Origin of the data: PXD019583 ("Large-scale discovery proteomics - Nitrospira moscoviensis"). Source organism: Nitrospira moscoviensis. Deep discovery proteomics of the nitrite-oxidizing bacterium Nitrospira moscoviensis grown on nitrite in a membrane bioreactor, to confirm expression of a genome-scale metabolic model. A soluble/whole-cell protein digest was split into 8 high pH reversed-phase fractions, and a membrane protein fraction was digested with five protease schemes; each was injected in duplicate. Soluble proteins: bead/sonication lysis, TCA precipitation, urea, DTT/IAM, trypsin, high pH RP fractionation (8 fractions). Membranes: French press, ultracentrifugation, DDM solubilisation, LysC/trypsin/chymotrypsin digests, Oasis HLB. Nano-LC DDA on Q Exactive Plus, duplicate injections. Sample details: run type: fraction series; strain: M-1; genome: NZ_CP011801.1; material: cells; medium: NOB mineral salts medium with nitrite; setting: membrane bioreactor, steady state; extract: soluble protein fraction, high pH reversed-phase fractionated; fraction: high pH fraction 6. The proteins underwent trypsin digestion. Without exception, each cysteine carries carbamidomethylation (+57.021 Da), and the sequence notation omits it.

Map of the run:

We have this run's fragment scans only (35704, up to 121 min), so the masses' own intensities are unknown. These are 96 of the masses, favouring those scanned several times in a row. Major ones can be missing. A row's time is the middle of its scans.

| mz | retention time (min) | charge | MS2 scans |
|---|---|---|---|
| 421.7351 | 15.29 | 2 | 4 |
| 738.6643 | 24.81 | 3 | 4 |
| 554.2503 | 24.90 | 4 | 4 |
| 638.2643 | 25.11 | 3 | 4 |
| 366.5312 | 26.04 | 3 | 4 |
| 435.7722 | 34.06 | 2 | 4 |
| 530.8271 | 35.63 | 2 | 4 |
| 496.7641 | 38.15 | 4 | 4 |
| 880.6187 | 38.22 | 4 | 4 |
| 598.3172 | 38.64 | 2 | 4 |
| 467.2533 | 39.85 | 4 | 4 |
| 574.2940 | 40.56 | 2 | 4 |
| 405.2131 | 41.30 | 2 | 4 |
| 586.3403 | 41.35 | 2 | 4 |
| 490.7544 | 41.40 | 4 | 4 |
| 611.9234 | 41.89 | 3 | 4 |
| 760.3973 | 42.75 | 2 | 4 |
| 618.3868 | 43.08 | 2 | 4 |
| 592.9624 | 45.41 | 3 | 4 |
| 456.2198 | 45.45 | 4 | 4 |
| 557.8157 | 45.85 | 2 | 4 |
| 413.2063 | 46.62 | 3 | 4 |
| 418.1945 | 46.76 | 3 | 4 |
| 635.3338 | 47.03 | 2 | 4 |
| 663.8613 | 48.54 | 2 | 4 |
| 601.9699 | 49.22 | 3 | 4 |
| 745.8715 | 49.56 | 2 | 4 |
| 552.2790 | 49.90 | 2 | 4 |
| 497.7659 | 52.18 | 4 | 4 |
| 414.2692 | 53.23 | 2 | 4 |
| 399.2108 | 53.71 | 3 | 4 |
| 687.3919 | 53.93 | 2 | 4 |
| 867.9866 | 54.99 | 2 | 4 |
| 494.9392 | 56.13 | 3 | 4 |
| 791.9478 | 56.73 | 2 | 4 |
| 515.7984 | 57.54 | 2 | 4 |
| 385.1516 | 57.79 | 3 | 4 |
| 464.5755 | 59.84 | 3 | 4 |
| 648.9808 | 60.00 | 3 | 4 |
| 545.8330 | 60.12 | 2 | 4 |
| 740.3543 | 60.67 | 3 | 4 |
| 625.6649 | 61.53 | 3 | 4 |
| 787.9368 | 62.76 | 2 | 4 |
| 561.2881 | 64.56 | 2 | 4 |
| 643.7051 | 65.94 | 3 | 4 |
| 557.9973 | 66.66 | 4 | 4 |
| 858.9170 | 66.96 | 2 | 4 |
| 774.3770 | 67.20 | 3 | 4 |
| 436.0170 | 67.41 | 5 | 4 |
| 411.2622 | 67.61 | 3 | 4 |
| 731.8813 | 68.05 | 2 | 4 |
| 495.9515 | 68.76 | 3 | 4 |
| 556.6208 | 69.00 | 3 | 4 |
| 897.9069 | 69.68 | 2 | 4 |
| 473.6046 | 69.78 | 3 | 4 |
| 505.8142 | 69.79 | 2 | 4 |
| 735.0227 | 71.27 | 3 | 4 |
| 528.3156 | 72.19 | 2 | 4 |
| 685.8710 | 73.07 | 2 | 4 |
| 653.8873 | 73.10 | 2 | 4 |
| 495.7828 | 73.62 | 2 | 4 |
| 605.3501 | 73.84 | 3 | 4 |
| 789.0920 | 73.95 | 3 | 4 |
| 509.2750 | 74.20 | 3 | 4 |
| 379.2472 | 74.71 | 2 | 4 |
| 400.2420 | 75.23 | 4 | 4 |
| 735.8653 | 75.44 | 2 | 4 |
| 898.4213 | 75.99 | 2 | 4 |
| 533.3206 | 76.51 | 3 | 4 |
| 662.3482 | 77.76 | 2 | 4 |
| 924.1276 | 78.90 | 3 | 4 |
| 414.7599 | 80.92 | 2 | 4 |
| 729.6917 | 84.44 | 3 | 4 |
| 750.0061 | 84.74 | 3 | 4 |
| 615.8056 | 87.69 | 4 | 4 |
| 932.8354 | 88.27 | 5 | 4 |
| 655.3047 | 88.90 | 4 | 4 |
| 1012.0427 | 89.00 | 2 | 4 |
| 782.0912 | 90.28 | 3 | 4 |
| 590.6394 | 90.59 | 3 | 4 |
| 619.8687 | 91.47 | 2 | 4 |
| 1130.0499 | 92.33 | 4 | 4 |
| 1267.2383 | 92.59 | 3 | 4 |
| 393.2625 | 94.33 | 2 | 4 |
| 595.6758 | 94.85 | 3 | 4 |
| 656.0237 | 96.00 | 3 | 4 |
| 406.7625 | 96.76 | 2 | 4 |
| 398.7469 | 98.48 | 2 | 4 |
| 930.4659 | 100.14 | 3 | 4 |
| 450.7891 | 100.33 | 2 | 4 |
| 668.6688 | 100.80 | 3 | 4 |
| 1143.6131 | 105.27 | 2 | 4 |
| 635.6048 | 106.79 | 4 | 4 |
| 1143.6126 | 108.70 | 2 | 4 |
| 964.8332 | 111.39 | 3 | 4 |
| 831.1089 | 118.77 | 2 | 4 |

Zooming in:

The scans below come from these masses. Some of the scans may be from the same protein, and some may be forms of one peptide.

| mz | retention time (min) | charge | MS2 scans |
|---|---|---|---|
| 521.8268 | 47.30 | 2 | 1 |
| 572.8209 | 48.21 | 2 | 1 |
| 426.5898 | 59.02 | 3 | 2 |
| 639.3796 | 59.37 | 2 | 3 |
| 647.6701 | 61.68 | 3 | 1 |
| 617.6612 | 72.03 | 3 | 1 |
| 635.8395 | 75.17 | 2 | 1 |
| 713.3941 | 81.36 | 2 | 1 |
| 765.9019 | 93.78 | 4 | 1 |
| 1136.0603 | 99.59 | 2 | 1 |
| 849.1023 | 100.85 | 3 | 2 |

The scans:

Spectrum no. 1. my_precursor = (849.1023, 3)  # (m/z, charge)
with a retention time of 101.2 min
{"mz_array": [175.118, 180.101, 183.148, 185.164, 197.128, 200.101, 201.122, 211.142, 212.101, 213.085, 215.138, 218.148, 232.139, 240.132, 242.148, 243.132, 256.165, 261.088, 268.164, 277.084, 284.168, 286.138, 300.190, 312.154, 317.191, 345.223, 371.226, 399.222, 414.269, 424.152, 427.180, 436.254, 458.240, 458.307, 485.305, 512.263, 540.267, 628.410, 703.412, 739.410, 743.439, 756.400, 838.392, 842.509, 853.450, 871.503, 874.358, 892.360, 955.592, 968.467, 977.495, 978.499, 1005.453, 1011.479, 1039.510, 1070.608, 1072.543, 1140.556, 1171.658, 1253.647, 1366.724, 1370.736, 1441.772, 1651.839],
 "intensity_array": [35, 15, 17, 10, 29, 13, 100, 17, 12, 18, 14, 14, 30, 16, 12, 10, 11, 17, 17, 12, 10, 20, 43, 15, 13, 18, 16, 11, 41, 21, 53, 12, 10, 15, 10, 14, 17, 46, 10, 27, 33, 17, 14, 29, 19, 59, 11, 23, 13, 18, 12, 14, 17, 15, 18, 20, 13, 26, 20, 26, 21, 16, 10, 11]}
ID: LM(ox)EGASGTEIVAAQTDLVDGLIIGR
Probability correct: 0.90
Marked peaks: 175.118 is y1, 197.128 is b2-CH4SO, 232.139 is y2, 242.148 is internal VAA, 286.138 is internal DGL, 345.223 is y3, 399.222 is internal DGLI, 458.307 is y4, 628.410 is y6, 743.439 is y7, 842.509 is y8, 874.358 is b9-H2O, 892.360 is b9, 955.592 is y9, 1005.453 is b10, 1070.608 is y10, 1171.658 is y11, 1370.736 is y13, 1441.772 is y14

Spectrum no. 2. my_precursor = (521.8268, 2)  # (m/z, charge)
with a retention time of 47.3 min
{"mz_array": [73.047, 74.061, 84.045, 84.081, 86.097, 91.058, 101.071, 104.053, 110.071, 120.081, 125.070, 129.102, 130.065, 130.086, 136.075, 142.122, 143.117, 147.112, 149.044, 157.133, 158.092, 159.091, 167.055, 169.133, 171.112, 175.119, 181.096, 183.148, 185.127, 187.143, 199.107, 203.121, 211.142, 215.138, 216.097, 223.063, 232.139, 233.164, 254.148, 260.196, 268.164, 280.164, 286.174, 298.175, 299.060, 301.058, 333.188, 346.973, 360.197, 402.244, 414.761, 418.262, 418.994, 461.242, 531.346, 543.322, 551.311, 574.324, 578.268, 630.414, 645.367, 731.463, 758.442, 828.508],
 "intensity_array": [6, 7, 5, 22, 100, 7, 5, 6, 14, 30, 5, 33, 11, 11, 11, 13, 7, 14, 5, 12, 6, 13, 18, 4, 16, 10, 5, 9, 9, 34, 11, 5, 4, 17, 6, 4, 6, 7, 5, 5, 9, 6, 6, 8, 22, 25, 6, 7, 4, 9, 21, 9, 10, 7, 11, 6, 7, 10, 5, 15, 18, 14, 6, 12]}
ID: ITPTVLGTIK
Probability correct: 0.99
Marked peaks: 74.061 is imm. T, 84.081 is imm. K-NH3, 86.097 is imm. L/I, 129.102 is y1-H2O, 130.086 is y1-NH3, 147.112 is y1, 187.143 is a2, 215.138 is b2, 260.196 is y2, 280.164 is internal PTV-H2O, 298.175 is internal PTV, 414.761 is y8 2+, 418.262 is y4, 531.346 is y5, 630.414 is y6, 731.463 is y7, 828.508 is y8
Likely co-fragmented peptide: ALTIALTGAGR (2+, m/z 522.31): 175.119 is y1, 185.127 is b2, 232.139 is y2, 286.174 is b3, 360.197 is y4, 461.242 is y5, 574.324 is y6, 645.367 is y7, 758.442 is y8

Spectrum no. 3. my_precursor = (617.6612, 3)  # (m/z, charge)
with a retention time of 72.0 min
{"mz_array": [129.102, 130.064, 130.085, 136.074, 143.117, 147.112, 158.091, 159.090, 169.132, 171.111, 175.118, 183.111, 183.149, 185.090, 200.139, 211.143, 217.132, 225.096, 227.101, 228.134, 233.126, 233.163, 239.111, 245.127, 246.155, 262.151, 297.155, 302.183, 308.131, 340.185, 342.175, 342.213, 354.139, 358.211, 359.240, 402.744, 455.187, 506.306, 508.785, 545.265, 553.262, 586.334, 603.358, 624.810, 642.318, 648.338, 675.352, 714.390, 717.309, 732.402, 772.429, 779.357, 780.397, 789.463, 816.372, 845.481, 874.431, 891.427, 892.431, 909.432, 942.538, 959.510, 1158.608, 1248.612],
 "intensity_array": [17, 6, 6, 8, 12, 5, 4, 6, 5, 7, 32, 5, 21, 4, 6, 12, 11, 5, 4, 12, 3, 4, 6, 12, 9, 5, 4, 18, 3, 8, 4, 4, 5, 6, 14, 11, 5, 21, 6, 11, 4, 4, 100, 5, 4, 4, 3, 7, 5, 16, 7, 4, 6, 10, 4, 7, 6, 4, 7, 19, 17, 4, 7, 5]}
ID: GGLNLTHSEPLEPFLAR
Probability correct: 0.99
Marked peaks: 143.117 is internal GL-CO, 158.091 is y1-NH3, 171.111 is internal GL, 175.118 is y1, 183.149 is internal PL-CO, 200.139 is a3, 211.143 is internal PL, 217.132 is internal PF-CO, 225.096 is internal HS, 227.101 is internal EP, 228.134 is b3, 239.111 is internal TH, 245.127 is internal PF, 246.155 is y2, 302.183 is y5 2+, 340.185 is internal EPL, 342.175 is b4, 342.213 is y3-NH3, 354.139 is internal HSE, 358.211 is internal PFL, 359.240 is y3, 455.187 is internal THSE, 506.306 is y4, 586.334 is y5-NH3, 603.358 is y5, 624.810 is b12 2+, 648.338 is y11 2+, 675.352 is b7-H2O, 714.390 is y6-H2O, 732.402 is y6, 780.397 is b8, 845.481 is y7, 891.427 is b9-H2O, 909.432 is b9, 942.538 is y8, 1158.608 is y10, 1248.612 is b12

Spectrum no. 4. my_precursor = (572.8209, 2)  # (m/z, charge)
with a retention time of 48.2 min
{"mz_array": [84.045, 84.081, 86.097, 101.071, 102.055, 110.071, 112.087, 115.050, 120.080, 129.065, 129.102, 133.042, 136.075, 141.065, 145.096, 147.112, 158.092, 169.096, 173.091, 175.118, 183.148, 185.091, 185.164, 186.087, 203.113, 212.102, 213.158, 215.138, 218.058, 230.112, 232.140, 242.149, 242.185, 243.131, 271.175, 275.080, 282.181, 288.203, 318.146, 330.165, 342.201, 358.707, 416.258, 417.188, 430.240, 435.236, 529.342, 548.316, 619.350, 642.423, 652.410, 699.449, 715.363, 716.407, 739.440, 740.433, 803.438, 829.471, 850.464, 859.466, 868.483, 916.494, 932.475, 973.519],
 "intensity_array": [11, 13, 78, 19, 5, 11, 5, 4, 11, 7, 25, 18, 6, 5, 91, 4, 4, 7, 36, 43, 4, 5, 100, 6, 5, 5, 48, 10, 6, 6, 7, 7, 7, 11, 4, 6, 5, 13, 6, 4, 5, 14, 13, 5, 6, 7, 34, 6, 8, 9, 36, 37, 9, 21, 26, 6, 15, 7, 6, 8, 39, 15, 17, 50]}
ID: VLESPALLM(ox)R
Probability correct: 0.98
Marked peaks: 84.045 is imm. E-H2O, 86.097 is imm. L/I, 102.055 is imm. E, 112.087 is imm. R-NH3, 158.092 is y1-NH3, 175.118 is y1, 185.164 is a2, 213.158 is b2, 282.181 is internal PAL, 330.165 is internal LES, 342.201 is b3, 358.707 is y6 2+, 435.236 is y3, 548.316 is y4, 619.350 is y5, 652.410 is y6-CH4SO, 716.407 is y6, 739.440 is y7-CH4SO, 803.438 is y7, 868.483 is y8-CH4SO, 932.475 is y8
Likely co-fragmented peptide: TAGGCGLLQLR (2+, m/z 573.30): 173.091 is b2, 230.112 is b3, 288.203 is y2, 416.258 is y3, 529.342 is y4, 642.423 is y5, 699.449 is y6, 916.494 is y8, 973.519 is y9

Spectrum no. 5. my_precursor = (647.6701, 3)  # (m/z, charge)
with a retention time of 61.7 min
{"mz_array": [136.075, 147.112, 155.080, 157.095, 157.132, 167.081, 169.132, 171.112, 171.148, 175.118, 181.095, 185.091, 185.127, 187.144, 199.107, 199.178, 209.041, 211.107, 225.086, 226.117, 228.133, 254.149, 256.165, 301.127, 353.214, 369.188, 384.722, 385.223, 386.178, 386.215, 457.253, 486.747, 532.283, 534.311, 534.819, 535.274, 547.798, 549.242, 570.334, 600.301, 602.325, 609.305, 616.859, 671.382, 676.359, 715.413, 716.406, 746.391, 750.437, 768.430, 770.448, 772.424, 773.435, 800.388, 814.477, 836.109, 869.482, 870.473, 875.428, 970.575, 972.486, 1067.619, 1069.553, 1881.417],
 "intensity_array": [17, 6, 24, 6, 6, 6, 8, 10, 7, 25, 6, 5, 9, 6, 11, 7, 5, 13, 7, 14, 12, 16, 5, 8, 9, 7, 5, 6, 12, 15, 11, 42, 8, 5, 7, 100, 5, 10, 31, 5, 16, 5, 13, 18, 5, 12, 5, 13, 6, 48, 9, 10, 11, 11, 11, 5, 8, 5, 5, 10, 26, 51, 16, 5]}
ID: TFHYPQPSLTPTLAPGGR with an M+1 precursor
Probability correct: 0.99
Marked peaks: 136.075 is imm. Y, 175.118 is y1, 226.117 is internal APG, 369.188 is y4-NH3, 384.722 is y8 2+, 385.223 is y8 2+ isotope, 386.178 is b3, 386.215 is y4, 457.253 is y5, 549.242 is b4, 570.334 is y6, 671.382 is y7, 750.437 is y8-H2O, 768.430 is y8, 869.482 is y9

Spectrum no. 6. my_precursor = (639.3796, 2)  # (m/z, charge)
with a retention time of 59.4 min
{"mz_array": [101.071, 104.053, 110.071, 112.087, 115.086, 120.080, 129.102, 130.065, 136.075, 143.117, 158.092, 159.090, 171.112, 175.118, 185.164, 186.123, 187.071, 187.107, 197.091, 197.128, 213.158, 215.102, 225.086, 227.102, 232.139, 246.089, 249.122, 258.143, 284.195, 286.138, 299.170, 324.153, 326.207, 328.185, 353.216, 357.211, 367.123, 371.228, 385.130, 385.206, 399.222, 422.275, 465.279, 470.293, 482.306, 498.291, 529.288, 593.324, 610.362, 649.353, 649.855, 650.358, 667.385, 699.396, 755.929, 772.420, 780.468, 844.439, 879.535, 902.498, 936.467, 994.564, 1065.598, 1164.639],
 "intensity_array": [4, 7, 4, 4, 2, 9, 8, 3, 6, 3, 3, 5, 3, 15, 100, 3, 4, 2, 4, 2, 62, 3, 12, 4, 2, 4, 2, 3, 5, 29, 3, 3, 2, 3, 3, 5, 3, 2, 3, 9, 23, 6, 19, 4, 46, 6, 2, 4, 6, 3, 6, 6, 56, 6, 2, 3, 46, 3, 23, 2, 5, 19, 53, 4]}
ID: IVADVLGQPPLR
Probability correct: 0.99
Marked peaks: 101.071 is imm. Q, 112.087 is imm. R-NH3, 143.117 is internal VA-CO, 158.092 is y1-NH3, 171.112 is internal VA, 175.118 is y1, 185.164 is a2, 187.071 is internal AD, 187.107 is internal DV-CO, 213.158 is b2, 215.102 is internal DV, 284.195 is b3, 286.138 is internal VAD, 299.170 is internal LGQ, 328.185 is internal DVL, 371.228 is a4, 385.206 is internal VADV, 399.222 is b4, 465.279 is y4-NH3, 470.293 is a5, 482.306 is y4, 498.291 is b5, 610.362 is y5, 650.358 is y6-NH3, 667.385 is y6, 780.468 is y7, 879.535 is y8, 994.564 is y9, 1065.598 is y10

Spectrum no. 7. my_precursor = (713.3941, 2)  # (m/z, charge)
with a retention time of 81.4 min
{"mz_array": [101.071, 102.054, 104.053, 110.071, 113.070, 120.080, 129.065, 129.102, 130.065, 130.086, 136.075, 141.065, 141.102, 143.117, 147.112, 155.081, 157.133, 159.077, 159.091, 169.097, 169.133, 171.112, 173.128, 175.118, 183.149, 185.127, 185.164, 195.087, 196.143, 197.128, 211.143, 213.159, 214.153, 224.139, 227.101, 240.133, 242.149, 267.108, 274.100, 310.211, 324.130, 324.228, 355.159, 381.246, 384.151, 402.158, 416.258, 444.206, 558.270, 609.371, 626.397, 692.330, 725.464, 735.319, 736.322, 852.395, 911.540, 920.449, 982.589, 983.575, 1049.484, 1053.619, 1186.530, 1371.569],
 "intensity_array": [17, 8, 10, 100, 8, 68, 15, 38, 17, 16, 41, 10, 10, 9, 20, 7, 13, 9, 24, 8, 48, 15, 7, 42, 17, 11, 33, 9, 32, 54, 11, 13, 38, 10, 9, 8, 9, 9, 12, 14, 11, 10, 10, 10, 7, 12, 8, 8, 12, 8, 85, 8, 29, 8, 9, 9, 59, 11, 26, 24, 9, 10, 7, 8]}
ID: LGSDAAWVPILAGR
Probability correct: 0.99
Marked peaks: 143.117 is a2, 159.091 is imm. W, 171.112 is b2, 175.118 is y1, 240.133 is b3-H2O, 242.149 is internal LAG, 274.100 is internal SDA, 310.211 is internal VPI, 324.228 is internal PIL, 355.159 is b4-H2O, 416.258 is y4, 444.206 is b5, 609.371 is y6-NH3, 626.397 is y6, 725.464 is y7, 911.540 is y8, 982.589 is y9, 1053.619 is y10

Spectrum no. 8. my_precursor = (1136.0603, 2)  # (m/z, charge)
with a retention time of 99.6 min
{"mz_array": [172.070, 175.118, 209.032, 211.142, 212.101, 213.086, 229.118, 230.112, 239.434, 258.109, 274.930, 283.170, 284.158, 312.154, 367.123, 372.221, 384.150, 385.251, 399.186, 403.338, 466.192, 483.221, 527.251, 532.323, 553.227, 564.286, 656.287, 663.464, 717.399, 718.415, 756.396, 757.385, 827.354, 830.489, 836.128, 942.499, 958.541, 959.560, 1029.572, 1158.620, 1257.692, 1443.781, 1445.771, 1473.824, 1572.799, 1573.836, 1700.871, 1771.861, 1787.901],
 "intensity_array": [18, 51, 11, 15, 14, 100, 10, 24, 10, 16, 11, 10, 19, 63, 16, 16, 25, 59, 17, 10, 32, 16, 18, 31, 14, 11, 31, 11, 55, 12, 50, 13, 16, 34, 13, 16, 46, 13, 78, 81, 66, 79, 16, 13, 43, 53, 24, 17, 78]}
ID: GNPDVSQEWVEAQLGQFPLR with an M+1 precursor
Probability correct: 0.99
Marked peaks: 172.070 is b2, 175.118 is y1, 211.142 is internal PL, 212.101 is internal NP, 213.086 is internal PD, 229.118 is internal VE, 230.112 is internal QE-CO, 258.109 is internal QE, 312.154 is internal PDV, 367.123 is b4-NH3, 384.150 is b4, 385.251 is y3, 399.186 is internal PDVS, 466.192 is b5-NH3, 483.221 is b5, 532.323 is y4, 553.227 is b6-NH3, 656.287 is internal PDVSQE, 717.399 is y6, 827.354 is b8, 830.489 is y7, 958.541 is y8, 1029.572 is y9, 1158.620 is y10, 1257.692 is y11, 1443.781 is y12, 1572.799 is y13, 1700.871 is y14, 1787.901 is y15

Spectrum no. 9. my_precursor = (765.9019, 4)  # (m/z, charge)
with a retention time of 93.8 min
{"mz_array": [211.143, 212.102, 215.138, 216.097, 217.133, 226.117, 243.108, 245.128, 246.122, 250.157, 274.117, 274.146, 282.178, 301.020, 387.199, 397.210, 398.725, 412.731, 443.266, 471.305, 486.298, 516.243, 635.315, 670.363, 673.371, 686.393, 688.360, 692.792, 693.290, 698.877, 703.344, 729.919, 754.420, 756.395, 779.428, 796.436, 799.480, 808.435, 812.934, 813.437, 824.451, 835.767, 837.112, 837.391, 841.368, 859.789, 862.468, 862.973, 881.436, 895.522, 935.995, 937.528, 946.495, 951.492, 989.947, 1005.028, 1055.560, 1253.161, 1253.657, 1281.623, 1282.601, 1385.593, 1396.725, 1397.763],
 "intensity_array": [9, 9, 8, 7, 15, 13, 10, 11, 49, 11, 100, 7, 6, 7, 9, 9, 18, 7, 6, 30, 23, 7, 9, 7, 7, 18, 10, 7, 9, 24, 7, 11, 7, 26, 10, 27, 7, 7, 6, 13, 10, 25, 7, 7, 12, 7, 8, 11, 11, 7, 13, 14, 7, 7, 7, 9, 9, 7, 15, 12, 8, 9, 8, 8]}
ID: SWLPAPALDTHFVLN(deam)GETLTVPAEARPR with an M+1 precursor
Probability correct: 0.90
Marked peaks: 211.143 is internal LP, 215.138 is internal TL, 246.122 is a2, 250.157 is y4 2+, 274.117 is b2, 282.178 is internal LPA, 387.199 is b3, 398.725 is y7 2+, 635.315 is internal PALDTH, 670.363 is y12 2+, 698.877 is y13 2+, 756.395 is y14 2+, 779.428 is y7-NH3, 796.436 is y7, 812.934 is y15 2+, 813.437 is y15 2+ isotope, 835.767 is y23 3+, 862.468 is y16 2+, 862.973 is y16 2+ isotope, 895.522 is y8, 935.995 is y17 2+, 951.492 is b9, 1253.161 is y23 2+, 1253.657 is y23 2+ isotope, 1396.725 is y13

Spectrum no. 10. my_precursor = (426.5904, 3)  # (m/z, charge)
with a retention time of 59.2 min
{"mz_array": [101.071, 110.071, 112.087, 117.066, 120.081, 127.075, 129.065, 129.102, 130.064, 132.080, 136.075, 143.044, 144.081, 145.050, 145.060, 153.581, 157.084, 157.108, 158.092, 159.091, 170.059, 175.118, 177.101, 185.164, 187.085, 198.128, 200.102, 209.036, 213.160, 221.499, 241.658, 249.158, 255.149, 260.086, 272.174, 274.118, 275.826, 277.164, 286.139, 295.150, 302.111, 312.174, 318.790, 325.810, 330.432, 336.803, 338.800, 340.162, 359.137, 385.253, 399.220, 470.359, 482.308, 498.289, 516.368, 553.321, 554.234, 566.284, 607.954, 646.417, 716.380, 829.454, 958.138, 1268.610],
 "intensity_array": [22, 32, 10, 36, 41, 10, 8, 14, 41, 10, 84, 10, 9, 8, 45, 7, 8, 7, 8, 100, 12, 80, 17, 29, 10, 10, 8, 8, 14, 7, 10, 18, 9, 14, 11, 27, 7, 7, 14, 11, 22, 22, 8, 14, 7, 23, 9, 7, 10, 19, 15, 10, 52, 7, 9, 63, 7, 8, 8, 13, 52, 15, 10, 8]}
The same neutral mass as scan 6, in a different charge state and at about the same time. Recurring here: scan 6's b2, b4, b5, y1 and y4.
ID: IVADVLGQPPLR
Probability correct: 0.99
Marked peaks: 101.071 is imm. Q, 112.087 is imm. R-NH3, 157.108 is y1-H2O, 158.092 is y1-NH3, 175.118 is y1, 185.164 is a2, 213.160 is b2, 241.658 is y4 2+, 385.253 is y3, 399.220 is b4, 482.308 is y4, 498.289 is b5

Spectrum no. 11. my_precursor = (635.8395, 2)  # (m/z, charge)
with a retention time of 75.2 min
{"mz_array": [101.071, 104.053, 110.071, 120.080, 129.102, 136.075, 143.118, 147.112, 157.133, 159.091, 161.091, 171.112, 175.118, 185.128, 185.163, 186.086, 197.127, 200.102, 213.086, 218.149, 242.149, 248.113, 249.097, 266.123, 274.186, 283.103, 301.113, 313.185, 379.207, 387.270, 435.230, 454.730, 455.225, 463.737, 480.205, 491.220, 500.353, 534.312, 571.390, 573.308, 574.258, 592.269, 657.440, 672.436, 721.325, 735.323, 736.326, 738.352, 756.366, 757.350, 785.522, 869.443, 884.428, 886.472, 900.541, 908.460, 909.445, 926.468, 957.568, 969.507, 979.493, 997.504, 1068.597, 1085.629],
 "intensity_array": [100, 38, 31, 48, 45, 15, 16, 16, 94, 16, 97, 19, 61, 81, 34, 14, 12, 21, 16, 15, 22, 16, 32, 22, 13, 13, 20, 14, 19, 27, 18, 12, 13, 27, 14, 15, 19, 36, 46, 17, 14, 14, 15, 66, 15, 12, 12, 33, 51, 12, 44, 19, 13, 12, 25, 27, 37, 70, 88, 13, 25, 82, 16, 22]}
ID: QHIETFLGAIAA
Probability correct: 0.99
Marked peaks: 101.071 is a1, 110.071 is imm. H, 120.080 is imm. F, 143.118 is internal LG-CO, 161.091 is y2, 171.112 is internal LG, 242.149 is internal LGA, 248.113 is b2-H2O, 249.097 is b2-NH3, 266.123 is b2, 379.207 is b3, 435.230 is b7 2+, 454.730 is b8-H2O 2+, 455.225 is b8-NH3 2+, 463.737 is b8 2+, 491.220 is b4-NH3, 592.269 is b5-NH3, 738.352 is b6-H2O, 756.366 is b6, 869.443 is b7, 908.460 is b8-H2O, 909.445 is b8-NH3, 926.468 is b8, 969.507 is a9, 979.493 is b9-H2O, 997.504 is b9
Likely co-fragmented peptide: LAQGDLTALLVR (2+, m/z 635.38): 175.118 is y1, 185.128 is b2, 274.186 is y2, 313.185 is b3, 387.270 is y3, 500.353 is y4, 571.390 is y5, 672.436 is y6, 785.522 is y7, 900.541 is y8, 957.568 is y9, 1085.629 is y10

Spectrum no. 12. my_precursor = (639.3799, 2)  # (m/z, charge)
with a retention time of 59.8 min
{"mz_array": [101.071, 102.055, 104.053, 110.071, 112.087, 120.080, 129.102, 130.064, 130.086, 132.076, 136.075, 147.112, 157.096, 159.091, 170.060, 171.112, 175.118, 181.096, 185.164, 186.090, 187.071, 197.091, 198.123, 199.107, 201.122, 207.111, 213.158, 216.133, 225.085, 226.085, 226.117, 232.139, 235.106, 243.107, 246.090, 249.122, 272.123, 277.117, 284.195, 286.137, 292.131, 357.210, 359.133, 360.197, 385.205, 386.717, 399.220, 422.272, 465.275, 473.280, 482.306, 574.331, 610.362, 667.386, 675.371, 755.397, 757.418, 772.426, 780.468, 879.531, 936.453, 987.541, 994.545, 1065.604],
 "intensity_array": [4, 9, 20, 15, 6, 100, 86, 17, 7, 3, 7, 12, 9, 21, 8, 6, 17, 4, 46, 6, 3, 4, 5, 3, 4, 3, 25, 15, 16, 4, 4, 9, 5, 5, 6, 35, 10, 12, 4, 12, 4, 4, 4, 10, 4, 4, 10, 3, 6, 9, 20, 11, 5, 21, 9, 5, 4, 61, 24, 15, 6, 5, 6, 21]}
The same precursor as scan 6 and at about the same time. The peaks in common include that scan's b4, y1, y4, y5, y6, y7, y8 and y10.
ID: IVADVLGQPPLR
Probability correct: 0.99
Marked peaks: 101.071 is imm. Q, 112.087 is imm. R-NH3, 175.118 is y1, 185.164 is a2, 213.158 is b2, 284.195 is b3, 286.137 is internal VAD, 385.205 is internal VADV, 399.220 is b4, 465.275 is y4-NH3, 482.306 is y4, 574.331 is y11-NH3 2+, 610.362 is y5, 667.386 is y6, 780.468 is y7, 879.531 is y8, 1065.604 is y10

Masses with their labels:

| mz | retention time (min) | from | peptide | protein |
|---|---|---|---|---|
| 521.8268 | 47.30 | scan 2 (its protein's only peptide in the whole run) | ITPTVLGTIK | kamA (rests on one peptide) |
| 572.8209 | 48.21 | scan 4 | VLESPALLM(ox)R | glnD |
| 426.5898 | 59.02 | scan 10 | IVADVLGQPPLR | glnD |
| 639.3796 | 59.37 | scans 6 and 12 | IVADVLGQPPLR | glnD |
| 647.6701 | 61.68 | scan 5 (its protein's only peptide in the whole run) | TFHYPQPSLTPTLAPGGR with an M+1 precursor | kamA (rests on one peptide) |
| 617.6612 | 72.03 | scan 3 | GGLNLTHSEPLEPFLAR | Putative Oxidoreductase with FAD/NAD(P)-binding domain (A0A0K2GBY1) |
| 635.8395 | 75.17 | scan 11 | QHIETFLGAIAA | glnD |
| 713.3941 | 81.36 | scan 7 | LGSDAAWVPILAGR | Putative Oxidoreductase with FAD/NAD(P)-binding domain (A0A0K2GBY1) |
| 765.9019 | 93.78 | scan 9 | SWLPAPALDTHFVLN(deam)GETLTVPAEARPR with an M+1 precursor | glnD |
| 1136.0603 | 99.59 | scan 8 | GNPDVSQEWVEAQLGQFPLR with an M+1 precursor | glnD |
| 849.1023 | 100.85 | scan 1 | LM(ox)EGASGTEIVAAQTDLVDGLIIGR | glnD |

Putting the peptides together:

- Scans 1, 4, 6, 8, 9, 10, 11 and 12: 6 peptides of Bifunctional uridylyltransferase/uridylyl-removing enzyme (glnD, A0A0K2GAR8). These scans cover residues 32-56, 336-373, 628-659 and 880-891 of its 891 residues.
- Scans 2 and 5: 2 peptides of L-lysine 2,3-aminomutase (kamA, A0A0K2GHN2). These scans cover residues 40-49 and 340-357 of its 389 residues.
- Scans 3 and 7: 2 peptides of Putative Oxidoreductase with FAD/NAD(P)-binding domain (NITMOv2_2036, A0A0K2GBY1). These scans cover residues 32-48 and 155-168 of its 401 residues.